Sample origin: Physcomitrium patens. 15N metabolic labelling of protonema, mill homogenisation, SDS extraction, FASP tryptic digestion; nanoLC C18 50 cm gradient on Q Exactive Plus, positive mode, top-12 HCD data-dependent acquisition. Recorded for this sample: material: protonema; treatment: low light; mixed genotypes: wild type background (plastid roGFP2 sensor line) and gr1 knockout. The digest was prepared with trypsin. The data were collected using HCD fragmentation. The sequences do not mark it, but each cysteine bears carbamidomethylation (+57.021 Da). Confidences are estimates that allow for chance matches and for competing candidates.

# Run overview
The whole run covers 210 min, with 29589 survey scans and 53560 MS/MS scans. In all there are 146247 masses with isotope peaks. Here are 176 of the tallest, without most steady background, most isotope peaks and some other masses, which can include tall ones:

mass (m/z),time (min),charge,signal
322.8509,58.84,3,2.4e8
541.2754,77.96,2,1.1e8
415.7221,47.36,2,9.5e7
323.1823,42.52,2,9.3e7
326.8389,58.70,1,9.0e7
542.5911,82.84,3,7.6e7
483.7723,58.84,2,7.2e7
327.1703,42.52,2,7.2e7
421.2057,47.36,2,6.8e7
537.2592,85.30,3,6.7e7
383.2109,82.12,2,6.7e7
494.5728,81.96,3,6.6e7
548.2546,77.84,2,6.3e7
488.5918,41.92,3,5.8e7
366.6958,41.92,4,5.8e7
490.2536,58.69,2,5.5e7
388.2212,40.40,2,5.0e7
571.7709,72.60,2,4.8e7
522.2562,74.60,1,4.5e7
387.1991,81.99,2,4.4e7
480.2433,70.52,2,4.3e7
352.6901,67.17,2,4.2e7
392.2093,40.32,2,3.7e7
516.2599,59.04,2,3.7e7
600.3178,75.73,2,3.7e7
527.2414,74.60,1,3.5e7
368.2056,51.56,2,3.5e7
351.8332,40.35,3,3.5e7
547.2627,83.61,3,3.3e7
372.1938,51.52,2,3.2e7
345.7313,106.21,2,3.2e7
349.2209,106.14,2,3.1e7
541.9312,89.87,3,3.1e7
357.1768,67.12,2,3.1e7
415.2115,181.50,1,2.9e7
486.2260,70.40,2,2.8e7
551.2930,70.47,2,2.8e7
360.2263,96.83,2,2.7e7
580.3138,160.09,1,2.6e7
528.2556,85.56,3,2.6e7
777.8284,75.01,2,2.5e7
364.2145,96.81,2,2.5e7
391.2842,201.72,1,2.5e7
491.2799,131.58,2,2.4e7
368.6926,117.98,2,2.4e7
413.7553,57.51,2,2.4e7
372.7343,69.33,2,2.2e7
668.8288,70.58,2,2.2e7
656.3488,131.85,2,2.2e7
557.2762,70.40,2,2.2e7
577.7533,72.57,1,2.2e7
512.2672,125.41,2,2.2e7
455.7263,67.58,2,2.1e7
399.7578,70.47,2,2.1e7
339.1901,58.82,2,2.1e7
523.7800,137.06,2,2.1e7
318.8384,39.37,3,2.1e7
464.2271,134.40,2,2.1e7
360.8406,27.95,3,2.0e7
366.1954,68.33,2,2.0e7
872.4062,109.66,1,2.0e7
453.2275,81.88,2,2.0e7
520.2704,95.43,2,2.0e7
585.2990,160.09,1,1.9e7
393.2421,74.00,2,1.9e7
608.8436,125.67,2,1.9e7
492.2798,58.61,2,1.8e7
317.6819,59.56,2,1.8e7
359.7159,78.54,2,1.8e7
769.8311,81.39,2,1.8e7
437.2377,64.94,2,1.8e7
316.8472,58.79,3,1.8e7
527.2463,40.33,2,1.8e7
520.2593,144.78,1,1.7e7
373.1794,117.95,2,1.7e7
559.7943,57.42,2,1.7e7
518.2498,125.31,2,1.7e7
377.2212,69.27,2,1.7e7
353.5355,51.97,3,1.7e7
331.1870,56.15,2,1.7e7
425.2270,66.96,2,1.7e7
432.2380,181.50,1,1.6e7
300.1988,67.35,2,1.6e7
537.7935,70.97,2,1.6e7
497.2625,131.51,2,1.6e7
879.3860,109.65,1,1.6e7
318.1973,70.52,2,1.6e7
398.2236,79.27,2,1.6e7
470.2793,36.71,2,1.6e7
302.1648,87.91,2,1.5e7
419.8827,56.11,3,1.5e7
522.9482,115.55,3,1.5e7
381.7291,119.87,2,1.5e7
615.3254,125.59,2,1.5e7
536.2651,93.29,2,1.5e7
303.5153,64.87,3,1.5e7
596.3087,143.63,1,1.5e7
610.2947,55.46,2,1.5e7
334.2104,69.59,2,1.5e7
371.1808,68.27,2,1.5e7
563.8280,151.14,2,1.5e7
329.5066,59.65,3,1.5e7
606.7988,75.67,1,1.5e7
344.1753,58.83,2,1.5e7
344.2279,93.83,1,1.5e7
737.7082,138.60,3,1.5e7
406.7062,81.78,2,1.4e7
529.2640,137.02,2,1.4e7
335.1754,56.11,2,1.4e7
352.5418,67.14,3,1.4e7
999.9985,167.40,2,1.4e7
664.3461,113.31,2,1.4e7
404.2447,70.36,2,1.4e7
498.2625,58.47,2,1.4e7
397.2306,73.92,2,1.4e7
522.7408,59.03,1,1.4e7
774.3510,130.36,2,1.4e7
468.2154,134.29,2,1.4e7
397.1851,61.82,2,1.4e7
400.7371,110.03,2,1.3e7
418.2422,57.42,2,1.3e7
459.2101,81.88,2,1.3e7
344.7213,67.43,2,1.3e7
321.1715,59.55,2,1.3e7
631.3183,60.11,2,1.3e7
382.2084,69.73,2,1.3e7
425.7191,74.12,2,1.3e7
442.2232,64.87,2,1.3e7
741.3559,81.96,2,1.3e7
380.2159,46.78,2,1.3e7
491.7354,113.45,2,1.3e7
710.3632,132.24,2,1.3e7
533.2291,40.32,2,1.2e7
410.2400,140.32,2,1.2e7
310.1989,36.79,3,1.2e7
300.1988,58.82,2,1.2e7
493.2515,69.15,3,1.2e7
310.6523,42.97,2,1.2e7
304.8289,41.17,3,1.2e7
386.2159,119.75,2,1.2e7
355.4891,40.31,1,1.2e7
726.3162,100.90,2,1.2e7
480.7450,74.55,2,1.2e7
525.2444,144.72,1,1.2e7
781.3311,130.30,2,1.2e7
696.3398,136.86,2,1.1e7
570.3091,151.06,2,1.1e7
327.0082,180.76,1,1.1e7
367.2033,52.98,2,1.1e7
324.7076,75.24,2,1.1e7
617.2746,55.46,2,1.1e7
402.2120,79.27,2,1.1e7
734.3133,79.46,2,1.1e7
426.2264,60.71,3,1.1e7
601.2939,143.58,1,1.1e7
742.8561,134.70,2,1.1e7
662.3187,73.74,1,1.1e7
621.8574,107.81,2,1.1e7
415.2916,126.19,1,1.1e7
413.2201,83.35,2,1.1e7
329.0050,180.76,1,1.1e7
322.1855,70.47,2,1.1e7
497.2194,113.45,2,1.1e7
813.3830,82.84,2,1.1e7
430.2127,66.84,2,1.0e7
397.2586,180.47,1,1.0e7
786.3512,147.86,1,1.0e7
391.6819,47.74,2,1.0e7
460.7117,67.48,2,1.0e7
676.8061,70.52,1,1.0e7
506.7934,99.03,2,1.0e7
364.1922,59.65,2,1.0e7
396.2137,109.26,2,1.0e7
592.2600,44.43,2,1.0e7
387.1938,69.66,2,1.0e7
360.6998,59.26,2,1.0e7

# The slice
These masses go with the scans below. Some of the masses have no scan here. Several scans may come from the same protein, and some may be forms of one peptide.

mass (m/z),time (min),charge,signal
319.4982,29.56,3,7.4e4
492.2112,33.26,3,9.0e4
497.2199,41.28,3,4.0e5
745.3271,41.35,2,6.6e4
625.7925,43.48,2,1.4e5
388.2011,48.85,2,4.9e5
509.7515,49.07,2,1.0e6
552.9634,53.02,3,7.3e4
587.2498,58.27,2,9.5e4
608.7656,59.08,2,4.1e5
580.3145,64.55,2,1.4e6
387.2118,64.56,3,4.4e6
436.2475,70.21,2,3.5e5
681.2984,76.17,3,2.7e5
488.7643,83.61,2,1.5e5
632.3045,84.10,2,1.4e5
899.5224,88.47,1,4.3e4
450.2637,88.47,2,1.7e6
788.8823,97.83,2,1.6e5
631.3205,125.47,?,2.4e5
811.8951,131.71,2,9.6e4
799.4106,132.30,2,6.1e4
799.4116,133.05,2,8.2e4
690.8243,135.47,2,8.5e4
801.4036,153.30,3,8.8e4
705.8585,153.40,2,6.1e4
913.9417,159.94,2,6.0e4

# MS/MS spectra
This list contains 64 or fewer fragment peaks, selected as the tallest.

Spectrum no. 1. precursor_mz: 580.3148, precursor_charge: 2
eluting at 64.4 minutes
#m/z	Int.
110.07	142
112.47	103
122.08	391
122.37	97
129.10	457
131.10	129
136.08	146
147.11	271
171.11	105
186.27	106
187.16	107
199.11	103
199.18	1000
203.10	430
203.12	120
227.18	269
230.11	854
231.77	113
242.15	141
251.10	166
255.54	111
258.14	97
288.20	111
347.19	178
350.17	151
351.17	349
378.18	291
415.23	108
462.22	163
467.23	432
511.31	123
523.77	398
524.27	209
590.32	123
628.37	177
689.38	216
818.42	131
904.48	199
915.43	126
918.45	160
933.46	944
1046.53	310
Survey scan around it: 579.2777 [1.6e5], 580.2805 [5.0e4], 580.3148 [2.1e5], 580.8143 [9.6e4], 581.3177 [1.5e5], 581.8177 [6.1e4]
First choice: ILDEVKDAEK
Confidence: firm, 99%
Ions assigned: a2 (199.18), y8 (933.46), y1-H2O (129.10), y8++ (467.23), y9++ (523.77), y9 (1046.53), y1 (147.11), b2 (227.18), y6 (689.38), y3 (347.19), y4 (462.22), y7 (818.42), y8-H2O (915.43), y5 (590.32), y2-H2O (258.14)

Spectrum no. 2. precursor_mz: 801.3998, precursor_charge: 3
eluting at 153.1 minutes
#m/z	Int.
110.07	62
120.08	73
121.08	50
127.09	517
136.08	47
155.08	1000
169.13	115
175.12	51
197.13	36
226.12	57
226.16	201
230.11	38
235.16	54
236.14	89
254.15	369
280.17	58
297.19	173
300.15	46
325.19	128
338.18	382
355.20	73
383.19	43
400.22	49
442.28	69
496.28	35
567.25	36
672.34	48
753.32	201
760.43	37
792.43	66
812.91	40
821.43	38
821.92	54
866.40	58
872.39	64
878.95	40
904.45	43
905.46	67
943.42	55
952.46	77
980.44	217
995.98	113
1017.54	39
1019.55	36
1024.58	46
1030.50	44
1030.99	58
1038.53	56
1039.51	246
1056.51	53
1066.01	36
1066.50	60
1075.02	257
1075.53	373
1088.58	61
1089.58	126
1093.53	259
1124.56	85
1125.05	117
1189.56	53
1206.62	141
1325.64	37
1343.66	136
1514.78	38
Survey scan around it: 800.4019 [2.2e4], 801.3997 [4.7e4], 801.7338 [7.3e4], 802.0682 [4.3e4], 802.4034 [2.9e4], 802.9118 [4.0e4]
First choice: GPVASSFDQGLHIINIGENDYR
Confidence: firm, 99%
Ions assigned: b2 (155.08), a2 (127.09), y2 (338.18), y9-H2O (1075.53), b3 (254.15), y9 (1093.53), y19++ (1075.02), y18++ (1039.51), y8 (980.44), a3 (226.16), y6 (753.32), a4 (297.19), y10 (1206.62), y11 (1343.66), b4 (325.19), int(PV-CO) (169.13), y17++ (995.98), b3-H2O (236.14), y20++ (1124.56), y16++ (952.46), F immonium (120.08), int(PVAS) (355.20), b9-NH3 (872.39), H immonium (110.07), y19-NH3++ (1066.50), y7 (866.40), y18-NH3++ (1030.99), y10-NH3 (1189.56), y1 (175.12), y11++ (672.34), Y immonium (136.08), int(IGE) (300.15), y18-H2O++ (1030.50), y14-NH3++ (812.91), y15++ (878.95), y14++ (821.43), y11-H2O (1325.64), y4 (567.25), y19-H2O++ (1066.01), int(PV) (197.13)

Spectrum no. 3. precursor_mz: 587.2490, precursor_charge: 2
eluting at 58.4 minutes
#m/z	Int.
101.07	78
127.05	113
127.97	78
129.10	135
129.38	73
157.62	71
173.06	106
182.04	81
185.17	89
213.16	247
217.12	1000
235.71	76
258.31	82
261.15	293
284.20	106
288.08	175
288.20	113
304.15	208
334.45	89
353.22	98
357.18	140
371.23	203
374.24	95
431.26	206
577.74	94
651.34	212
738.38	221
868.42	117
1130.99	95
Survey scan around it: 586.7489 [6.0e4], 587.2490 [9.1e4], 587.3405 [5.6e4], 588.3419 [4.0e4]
First choice: GDDM(ox)SGYGLGGK via the M+1 peak
Confidence: firm, 99%
Ions assigned: y3 (261.15), y8 (738.38), y7 (651.34), y5 (431.26), b3 (288.08), y1-H2O (129.10), b2 (173.06), y4 (374.24), prec-H2O++ (577.74)

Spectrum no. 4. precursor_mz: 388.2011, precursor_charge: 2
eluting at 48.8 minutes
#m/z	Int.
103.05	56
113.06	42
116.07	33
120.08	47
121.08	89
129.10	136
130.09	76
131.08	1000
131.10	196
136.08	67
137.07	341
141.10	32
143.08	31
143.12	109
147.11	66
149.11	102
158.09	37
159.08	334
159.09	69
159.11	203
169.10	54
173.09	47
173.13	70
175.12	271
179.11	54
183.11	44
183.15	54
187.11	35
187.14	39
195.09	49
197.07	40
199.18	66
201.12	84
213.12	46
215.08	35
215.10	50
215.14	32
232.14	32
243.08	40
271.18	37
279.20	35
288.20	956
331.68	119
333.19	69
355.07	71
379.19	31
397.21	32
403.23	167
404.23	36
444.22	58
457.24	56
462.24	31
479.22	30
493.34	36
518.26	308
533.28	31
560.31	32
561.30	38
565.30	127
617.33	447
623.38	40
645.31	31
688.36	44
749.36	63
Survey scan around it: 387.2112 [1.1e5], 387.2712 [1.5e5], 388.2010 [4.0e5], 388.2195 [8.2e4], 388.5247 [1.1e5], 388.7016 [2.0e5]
First choice: SAVDDIR
Confidence: firm, 99%
Ions assigned: a2 (131.08), y2 (288.20), y5 (617.33), b2 (159.08), y4 (518.26), y1 (175.12), y3 (403.23), int(VD) (215.10), y6 (688.36), y1-NH3 (158.09), y2-NH3 (271.18), int(VD-CO) (187.11)

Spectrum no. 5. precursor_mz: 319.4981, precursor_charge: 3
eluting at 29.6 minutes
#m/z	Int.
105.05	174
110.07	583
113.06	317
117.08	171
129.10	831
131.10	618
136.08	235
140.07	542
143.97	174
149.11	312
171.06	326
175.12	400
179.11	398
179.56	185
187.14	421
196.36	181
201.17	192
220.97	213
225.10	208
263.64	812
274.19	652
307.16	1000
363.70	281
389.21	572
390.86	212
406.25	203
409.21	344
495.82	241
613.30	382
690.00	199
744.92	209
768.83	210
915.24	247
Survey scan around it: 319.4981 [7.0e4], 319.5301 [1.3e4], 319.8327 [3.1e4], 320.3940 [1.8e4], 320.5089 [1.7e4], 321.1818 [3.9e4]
First choice: ETLSHDVR
Confidence: firm, 99%
Ions assigned: y5++ (307.16), y4++ (263.64), y2 (274.19), H immonium (110.07), y3 (389.21), y1 (175.12), y5 (613.30), y6++ (363.70)

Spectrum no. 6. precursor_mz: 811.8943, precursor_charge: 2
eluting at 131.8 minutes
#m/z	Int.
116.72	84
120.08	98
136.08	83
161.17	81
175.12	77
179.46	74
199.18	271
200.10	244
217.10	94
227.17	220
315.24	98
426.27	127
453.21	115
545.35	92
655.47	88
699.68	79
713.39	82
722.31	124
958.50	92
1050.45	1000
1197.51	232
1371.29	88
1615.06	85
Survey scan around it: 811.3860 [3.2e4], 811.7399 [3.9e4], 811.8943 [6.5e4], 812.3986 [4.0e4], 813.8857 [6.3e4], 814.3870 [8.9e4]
First choice: LLAQFPGSSPGDYDR
Confidence: good, 90%
Ions assigned: y10 (1050.45), a2 (199.18), int(AQ) (200.10), y11 (1197.51), b2 (227.17), b4 (426.27), y6 (722.31), y3 (453.21), F immonium (120.08), Y immonium (136.08), y1 (175.12)

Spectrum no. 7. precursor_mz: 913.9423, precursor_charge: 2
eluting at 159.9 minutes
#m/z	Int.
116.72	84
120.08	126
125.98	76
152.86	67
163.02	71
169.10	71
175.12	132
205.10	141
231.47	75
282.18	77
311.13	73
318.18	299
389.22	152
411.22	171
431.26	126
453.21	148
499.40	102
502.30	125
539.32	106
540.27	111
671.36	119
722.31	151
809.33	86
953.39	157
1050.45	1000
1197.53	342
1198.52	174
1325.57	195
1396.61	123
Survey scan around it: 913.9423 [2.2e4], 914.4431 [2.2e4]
Relative to scan 6, this peptide measures about 204.10 Da heavier. The peaks in common include that scan's y1, y3, y6 and y10. Moved by the same mass: scan 6's b2 to 431.26 (b4 here).
First choice: GFLLAQFPGSSPGDYDR
Confidence: firm, 99%
Ions assigned: y10 (1050.45), b3 (318.18), y12 (1325.57), y9 (953.39), y6 (722.31), y3 (453.21), b2 (205.10), y1 (175.12), F immonium (120.08), b4 (431.26), b5 (502.30), y13 (1396.61)

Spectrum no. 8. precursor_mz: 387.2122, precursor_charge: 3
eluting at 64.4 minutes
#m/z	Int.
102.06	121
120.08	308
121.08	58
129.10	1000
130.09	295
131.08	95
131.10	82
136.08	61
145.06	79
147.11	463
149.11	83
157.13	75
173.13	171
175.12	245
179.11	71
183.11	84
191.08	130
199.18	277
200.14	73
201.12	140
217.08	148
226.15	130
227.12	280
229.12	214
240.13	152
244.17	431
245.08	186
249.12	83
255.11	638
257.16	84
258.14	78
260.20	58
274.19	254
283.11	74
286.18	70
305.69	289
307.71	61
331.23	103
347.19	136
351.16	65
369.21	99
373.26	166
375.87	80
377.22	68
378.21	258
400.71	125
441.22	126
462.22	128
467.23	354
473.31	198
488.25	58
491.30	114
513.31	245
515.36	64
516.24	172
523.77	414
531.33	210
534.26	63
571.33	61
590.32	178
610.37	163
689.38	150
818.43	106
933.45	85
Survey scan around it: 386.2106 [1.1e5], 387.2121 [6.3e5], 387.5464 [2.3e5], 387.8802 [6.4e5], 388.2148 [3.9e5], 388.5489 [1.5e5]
The same neutral mass as scan 1, at another charge and at about the same time. The peaks in common include that scan's y3, y4, y5, y6, y7, y8, y8++ and y9++.
First choice: ILDEVKDAEK
Confidence: firm, 99%
Ions assigned: y1-H2O (129.10), y1 (147.11), y9++ (523.77), y8++ (467.23), y1-NH3 (130.09), a2 (199.18), y5 (590.32), y6 (689.38), y3 (347.19), y4 (462.22), y7-H2O++ (400.71), E immonium (102.06), y7 (818.43), y8 (933.45), y2-H2O (258.14)

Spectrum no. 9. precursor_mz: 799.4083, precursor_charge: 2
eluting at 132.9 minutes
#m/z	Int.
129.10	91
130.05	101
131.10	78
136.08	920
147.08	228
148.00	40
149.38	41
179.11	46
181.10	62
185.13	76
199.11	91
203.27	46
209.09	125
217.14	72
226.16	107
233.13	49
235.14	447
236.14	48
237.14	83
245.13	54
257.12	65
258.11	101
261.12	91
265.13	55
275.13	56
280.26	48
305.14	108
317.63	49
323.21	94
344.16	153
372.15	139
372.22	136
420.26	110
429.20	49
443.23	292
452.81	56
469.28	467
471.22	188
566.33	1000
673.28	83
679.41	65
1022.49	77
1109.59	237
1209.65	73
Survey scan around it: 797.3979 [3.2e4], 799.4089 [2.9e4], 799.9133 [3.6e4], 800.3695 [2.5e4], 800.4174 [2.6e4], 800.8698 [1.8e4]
First choice: EPYVSDLDLPPPKQ
Confidence: good, 90%
Ions assigned: y5 (566.33), Y immonium (136.08), y4 (469.28), y10 (1109.59), y1 (147.08), b4-H2O (471.22), b3-H2O (372.15), y3 (372.22), b2-H2O (209.09), int(PPPK) (420.26), int(PK) (226.16), y1-NH3 (130.05), int(PPK) (323.21), int(PY) (261.12), a2 (199.11), b6-H2O (673.28), y6 (679.41), int(PY-CO) (233.13)

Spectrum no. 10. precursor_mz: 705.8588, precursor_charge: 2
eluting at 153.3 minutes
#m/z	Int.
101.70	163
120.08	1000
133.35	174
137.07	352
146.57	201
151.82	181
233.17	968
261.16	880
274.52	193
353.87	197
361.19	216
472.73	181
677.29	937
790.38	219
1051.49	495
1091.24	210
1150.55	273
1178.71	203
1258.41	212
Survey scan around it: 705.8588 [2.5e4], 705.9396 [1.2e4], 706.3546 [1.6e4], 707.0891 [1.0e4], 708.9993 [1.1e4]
First choice: FLVFNIPSEGCK
Confidence: good, 90%
Ions assigned: F immonium (120.08), a2 (233.17), y6 (677.29), b2 (261.16), y9 (1051.49), y10 (1150.55), y7 (790.38), int(VFN) (361.19)

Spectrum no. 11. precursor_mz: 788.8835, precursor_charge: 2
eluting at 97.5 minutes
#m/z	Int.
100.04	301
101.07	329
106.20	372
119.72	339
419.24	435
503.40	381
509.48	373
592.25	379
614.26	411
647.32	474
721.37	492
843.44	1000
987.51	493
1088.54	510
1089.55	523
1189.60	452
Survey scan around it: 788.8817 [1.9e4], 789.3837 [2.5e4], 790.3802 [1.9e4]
First choice: VCQTTGSPVGGNPFR
Confidence: good, 90%
Ions assigned: y8 (843.44), y11 iso1 (1089.55), y11 (1088.54), y10 (987.51), y6 (647.32), y12 (1189.60), y3 (419.24), Q immonium (101.07)

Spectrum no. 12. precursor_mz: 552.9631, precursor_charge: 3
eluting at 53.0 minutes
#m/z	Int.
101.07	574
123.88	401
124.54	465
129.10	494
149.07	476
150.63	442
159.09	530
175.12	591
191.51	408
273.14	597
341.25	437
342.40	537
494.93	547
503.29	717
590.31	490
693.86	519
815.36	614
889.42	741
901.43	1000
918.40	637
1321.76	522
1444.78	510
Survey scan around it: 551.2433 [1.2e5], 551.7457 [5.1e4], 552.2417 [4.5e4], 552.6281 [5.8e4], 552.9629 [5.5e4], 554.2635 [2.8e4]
First choice: KVLSQAQPEGDGATVR via the M+1 peak
Confidence: good, 85%
Other possibilities: another sequence or form (speculative, 15%)
Ions assigned: y9 (901.43), y5 (503.29), y1 (175.12), Q immonium (101.07), b3 (341.25)

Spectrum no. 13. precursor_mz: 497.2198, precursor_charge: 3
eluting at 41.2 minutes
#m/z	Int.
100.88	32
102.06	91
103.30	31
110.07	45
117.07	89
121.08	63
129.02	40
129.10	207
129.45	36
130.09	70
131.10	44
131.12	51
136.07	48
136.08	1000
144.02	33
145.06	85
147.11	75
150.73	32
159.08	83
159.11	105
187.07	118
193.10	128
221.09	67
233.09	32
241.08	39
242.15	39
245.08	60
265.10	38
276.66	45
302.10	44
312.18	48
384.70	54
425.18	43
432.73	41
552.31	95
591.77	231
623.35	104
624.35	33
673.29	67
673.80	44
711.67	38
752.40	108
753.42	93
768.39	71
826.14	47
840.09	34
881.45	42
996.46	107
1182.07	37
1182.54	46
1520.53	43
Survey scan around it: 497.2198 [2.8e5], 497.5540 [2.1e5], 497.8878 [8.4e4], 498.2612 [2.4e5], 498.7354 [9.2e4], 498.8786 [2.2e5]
First choice: SGYGEDEEAGGYKK
Confidence: firm, 99%
Ions assigned: Y immonium (136.08), y11++ (591.77), y1-H2O (129.10), int(GY-CO) (193.10), int(GE) (187.07), y7 (752.40), y9 (996.46), y6 (623.35), y5 (552.31), E immonium (102.06), a2 (117.07), b2 (145.06), int(GE-CO) (159.08), y1 (147.11), y1-NH3 (130.09), y12++ (673.29), int(GY) (221.09), int(ED) (245.08), y6++ (312.18), y11 (1182.54), y5++ (276.66), int(GED) (302.10), y8 (881.45)

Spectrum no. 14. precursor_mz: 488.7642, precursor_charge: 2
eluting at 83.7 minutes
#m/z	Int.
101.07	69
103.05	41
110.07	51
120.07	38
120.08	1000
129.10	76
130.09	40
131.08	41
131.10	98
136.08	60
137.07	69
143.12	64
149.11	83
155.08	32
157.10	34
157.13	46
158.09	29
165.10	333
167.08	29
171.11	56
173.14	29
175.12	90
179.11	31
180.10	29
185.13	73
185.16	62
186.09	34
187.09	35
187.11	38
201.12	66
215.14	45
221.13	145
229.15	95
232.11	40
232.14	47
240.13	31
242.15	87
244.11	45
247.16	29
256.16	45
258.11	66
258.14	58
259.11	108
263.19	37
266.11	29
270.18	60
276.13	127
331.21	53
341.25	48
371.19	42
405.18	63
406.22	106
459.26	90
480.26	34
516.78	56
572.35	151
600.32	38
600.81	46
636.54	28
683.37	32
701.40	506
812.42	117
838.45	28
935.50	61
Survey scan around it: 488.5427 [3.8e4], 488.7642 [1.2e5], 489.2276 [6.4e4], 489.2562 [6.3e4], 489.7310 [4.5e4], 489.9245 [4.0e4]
First choice: FQELQVGR
Confidence: firm, 99%
Ions assigned: F immonium (120.08), y6 (701.40), y5 (572.35), b2 (276.13), y7-NH3 (812.42), b2-NH3 (259.11), y7-H2O++ (406.22), y1 (175.12), y4 (459.26), int(LQ) (242.15), int(VG-CO) (129.10), Q immonium (101.07), int(QE) (258.11), b3 (405.18), y3 (331.21), y2 (232.14), int(QEL) (371.19), int(VG) (157.10), y6-H2O (683.37), y1-NH3 (158.09)

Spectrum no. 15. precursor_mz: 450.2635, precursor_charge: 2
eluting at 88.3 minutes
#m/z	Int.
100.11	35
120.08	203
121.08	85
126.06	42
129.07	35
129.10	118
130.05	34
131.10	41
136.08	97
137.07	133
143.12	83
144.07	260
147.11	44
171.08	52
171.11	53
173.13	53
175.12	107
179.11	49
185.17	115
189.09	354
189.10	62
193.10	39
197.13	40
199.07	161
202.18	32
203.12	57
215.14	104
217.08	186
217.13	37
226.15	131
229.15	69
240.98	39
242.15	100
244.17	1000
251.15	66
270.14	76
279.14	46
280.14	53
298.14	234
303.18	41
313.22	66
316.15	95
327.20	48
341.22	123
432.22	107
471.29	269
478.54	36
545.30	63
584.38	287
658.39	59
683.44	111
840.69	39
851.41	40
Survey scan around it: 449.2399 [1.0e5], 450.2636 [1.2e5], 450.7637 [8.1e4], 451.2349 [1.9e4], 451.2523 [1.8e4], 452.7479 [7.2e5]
First choice: DTVIGAVPK
Confidence: firm, 99%
Ions assigned: y2 (244.17), a2 (189.09), y6 (584.38), y5 (471.29), b3-H2O (298.14), b2 (217.08), b2-H2O (199.07), y2-H2O (226.15), int(VIGA) (341.22), y1-H2O (129.10), y7 (683.44), int(IGA) (242.15), b3 (316.15), int(IG-CO) (143.12), int(IG) (171.11), y1 (147.11), int(VP) (197.13), int(GA) (129.07)

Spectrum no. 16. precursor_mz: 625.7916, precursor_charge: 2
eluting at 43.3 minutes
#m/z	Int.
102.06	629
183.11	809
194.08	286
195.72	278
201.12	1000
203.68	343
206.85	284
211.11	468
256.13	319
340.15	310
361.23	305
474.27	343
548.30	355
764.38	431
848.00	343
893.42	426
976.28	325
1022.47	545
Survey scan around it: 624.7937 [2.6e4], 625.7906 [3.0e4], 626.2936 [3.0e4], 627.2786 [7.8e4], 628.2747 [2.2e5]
First choice: EVEESEGSGSLK
Confidence: good, 90%
Ions assigned: a2 (201.12), a1 (102.06), y10 (1022.47), b2-H2O (211.11), y8 (764.38), y9 (893.42), y6 (548.30), b3-H2O (340.15)

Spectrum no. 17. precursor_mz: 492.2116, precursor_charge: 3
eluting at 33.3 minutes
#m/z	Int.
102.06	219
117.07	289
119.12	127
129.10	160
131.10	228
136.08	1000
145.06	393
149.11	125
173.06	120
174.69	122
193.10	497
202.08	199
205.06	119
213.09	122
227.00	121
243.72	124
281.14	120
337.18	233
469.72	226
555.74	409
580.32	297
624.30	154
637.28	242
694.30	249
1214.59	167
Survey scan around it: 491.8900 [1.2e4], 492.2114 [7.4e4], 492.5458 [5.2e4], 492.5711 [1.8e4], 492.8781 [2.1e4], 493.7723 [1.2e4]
First choice: SGGYGDDNEGGYRK
Confidence: good, 90%
Ions assigned: Y immonium (136.08), y10++ (555.74), b2 (145.06), y5 (580.32), a2 (117.07), y13++ (694.30), y11++ (637.28), y8++ (469.72), E immonium (102.06), b3 (202.08), y1-H2O (129.10), int(GD) (173.06)

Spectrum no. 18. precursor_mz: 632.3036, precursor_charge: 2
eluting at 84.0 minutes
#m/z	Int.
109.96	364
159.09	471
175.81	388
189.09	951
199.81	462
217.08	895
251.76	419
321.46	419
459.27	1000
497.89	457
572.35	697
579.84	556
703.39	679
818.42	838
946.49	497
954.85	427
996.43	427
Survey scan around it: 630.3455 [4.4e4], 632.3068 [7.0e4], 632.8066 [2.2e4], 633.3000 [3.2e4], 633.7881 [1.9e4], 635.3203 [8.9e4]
First choice: SETQDMIGQVR
Confidence: firm, 99%
Ions assigned: y4 (459.27), a2 (189.09), b2 (217.08), y7 (818.42), y5 (572.35), y6 (703.39), y8 (946.49)

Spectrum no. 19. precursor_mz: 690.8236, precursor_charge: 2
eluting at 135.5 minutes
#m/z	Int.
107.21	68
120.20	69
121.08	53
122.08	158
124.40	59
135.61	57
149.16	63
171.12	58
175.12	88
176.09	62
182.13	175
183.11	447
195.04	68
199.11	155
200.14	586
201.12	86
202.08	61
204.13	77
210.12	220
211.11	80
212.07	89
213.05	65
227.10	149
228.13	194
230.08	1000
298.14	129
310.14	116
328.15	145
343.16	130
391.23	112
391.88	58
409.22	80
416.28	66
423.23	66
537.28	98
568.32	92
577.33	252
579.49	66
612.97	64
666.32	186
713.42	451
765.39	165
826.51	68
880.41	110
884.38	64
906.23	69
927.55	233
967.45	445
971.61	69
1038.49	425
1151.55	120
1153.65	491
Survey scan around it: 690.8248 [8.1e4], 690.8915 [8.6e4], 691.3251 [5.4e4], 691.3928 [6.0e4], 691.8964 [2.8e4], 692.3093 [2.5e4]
First choice: DNLASDVEQYAR
Confidence: firm, 99%
Ions assigned: b2 (230.08), y8 (967.45), y9 (1038.49), y5 (666.32), y6 (765.39), b3 (343.16), y7 (880.41), y4 (537.28), b2-H2O (212.07), y1 (175.12), y3 (409.22), b2-NH3 (213.05), a2 (202.08)

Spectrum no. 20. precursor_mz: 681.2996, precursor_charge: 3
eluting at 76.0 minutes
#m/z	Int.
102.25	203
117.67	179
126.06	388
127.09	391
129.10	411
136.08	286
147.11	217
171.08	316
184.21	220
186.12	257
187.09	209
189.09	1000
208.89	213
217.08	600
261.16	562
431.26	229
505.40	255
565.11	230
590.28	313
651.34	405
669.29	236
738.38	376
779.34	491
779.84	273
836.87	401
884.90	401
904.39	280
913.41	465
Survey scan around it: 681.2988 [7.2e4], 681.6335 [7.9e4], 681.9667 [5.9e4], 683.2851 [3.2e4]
First choice: SEGPNSEGKGDDMSGYGLGGK
Confidence: good, 90%
Ions assigned: a2 (189.09), b2 (217.08), y3 (261.16), y16++ (779.34), y19++ (913.41), y1-H2O (129.10), y7 (651.34), y18++ (884.90), y8 (738.38), Y immonium (136.08), y19-H2O++ (904.39), y2-H2O (186.12), y5 (431.26), y1 (147.11)

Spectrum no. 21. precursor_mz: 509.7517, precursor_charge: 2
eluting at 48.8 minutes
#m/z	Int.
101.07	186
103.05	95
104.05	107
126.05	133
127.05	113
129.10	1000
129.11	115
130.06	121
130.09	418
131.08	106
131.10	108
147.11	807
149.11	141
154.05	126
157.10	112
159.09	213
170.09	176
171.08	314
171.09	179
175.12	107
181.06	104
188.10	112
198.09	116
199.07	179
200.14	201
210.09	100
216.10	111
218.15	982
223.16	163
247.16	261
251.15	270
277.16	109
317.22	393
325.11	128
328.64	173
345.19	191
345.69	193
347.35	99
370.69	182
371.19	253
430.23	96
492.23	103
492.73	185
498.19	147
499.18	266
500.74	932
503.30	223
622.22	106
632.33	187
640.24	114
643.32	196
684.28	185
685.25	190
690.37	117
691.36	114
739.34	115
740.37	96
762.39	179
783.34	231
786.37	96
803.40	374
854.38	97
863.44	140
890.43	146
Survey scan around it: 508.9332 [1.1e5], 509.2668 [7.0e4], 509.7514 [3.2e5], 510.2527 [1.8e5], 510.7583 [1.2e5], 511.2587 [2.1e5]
First choice: QSGNEWVAK
Confidence: firm, 99%
Ions assigned: y1-H2O (129.10), y2 (218.15), prec-H2O++ (500.74), y1 (147.11), y1-NH3 (130.09), y3 (317.22), y7 (803.40), b5-NH3 (499.18), b7-H2O (783.34), y4 (503.30), W immonium (159.09), y2-H2O (200.14), b6-NH3 (685.25), y5 (632.33), a1 (101.07), b6-H2O (684.28), b2-NH3 (199.07), b5-H2O (498.19), y8 (890.43), b2-H2O (198.09), a2 (188.10), b2 (216.10), b8-H2O (854.38)

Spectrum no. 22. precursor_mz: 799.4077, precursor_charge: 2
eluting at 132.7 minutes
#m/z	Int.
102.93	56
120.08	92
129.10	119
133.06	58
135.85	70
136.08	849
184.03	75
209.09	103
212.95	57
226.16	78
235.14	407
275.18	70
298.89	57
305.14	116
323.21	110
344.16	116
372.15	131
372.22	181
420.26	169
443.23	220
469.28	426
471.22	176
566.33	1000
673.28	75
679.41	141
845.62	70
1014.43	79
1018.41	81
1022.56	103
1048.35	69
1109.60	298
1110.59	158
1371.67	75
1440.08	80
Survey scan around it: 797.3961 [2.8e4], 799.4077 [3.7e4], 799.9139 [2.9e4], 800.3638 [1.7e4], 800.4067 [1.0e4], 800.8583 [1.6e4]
Same precursor as scan 9 and at about the same time. The peaks in common include that scan's y3, y4, y5 and y6.
First choice: EPYVSDLDLPPPKQ
Confidence: firm, 99%
Ions assigned: y5 (566.33), Y immonium (136.08), y4 (469.28), y3 (372.22), b4-H2O (471.22), int(PPPK) (420.26), y6 (679.41), b3-H2O (372.15), int(PPK) (323.21), b2-H2O (209.09), y9 (1022.56), int(PK) (226.16), b6-H2O (673.28)

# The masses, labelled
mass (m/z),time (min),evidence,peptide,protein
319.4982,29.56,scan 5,ETLSHDVR,a variant or close relative of Nia1;1
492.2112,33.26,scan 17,SGGYGDDNEGGYRK,Uncharacterized protein (A0A2K1KE26)
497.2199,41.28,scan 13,SGYGEDEEAGGYKK,Uncharacterized protein (A0A2K1KE26)
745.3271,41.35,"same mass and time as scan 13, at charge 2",SGYGEDEEAGGYKK,Uncharacterized protein (A0A2K1KE26)
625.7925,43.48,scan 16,EVEESEGSGSLK,Malic enzyme (A9TV50)
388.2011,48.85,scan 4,SAVDDIR,GDSL esterase/lipase (A0A2K1L8I5)
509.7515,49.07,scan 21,QSGNEWVAK,Uncharacterized protein (A0A2K1K4M2)
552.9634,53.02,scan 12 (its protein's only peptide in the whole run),KVLSQAQPEGDGATVR via the M+1 peak,Pirin-like protein (A0A2K1L0Z1) (rests on one peptide)
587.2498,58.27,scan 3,GDDM(ox)SGYGLGGK via the M+1 peak,LHC-related protein (A0A7I4A6J8)
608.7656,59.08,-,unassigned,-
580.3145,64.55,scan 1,ILDEVKDAEK,Uncharacterized protein (A0A2K1K4M2)
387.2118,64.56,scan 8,ILDEVKDAEK,Uncharacterized protein (A0A2K1K4M2)
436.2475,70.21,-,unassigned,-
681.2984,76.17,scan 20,SEGPNSEGKGDDMSGYGLGGK,LHC-related protein (A0A7I4A6J8)
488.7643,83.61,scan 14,FQELQVGR,LHC-related protein (A0A7I4A6J8)
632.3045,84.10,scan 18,SETQDMIGQVR,Uncharacterized protein (A0A2K1K4M2)
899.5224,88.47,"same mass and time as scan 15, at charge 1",DTVIGAVPK,Thioredoxin domain-containing protein (A0A7I4FI41)
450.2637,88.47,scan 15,DTVIGAVPK,Thioredoxin domain-containing protein (A0A7I4FI41)
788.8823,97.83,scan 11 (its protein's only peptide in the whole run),VCQTTGSPVGGNPFR,Uncharacterized protein (A0A2K1I9Q9) (rests on one peptide)
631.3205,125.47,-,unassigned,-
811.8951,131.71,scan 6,LLAQFPGSSPGDYDR,GDSL esterase/lipase (A0A2K1L8I5)
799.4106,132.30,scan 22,EPYVSDLDLPPPKQ,LHC-related protein (A0A7I4A6J8)
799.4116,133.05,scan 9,EPYVSDLDLPPPKQ,LHC-related protein (A0A7I4A6J8)
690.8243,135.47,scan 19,DNLASDVEQYAR,Malic enzyme (A9TV50)
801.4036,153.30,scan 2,GPVASSFDQGLHIINIGENDYR,GDSL esterase/lipase (A0A2K1L8I5)
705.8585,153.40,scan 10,FLVFNIPSEGCK,GDSL esterase/lipase (A0A2K1L8I5)
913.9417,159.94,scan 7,GFLLAQFPGSSPGDYDR,GDSL esterase/lipase (A0A2K1L8I5)

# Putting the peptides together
- Scans 1, 8, 18 and 21: 3 peptides of Uncharacterized protein (LOC112286755, A0A2K1K4M2). These scans cover residues 89-99, 120-128 and 172-181 of its 187 residues.
- Scans 2, 4, 6, 7 and 10: 5 peptides of GDSL esterase/lipase (LOC112288160, A0A2K1L8I5). These scans cover residues 171-192, 230-258 and 278-284 of its 403 residues.
- Scans 3, 9, 14, 20 and 22: 4 peptides of LHC-related protein (LOC112288898, A0A7I4A6J8). These scans cover residues 77-97, 106-113 and 219-232 of its 232 residues.
- Scans 13 and 17: 2 peptides of Uncharacterized protein (LOC112283797, A0A2K1KE26). These scans cover residues 39-52 and 200-213 of its 239 residues.
- Scans 16 and 19: 2 peptides of Malic enzyme (LOC112288778, A9TV50). These scans cover residues 395-418 of its 629 residues.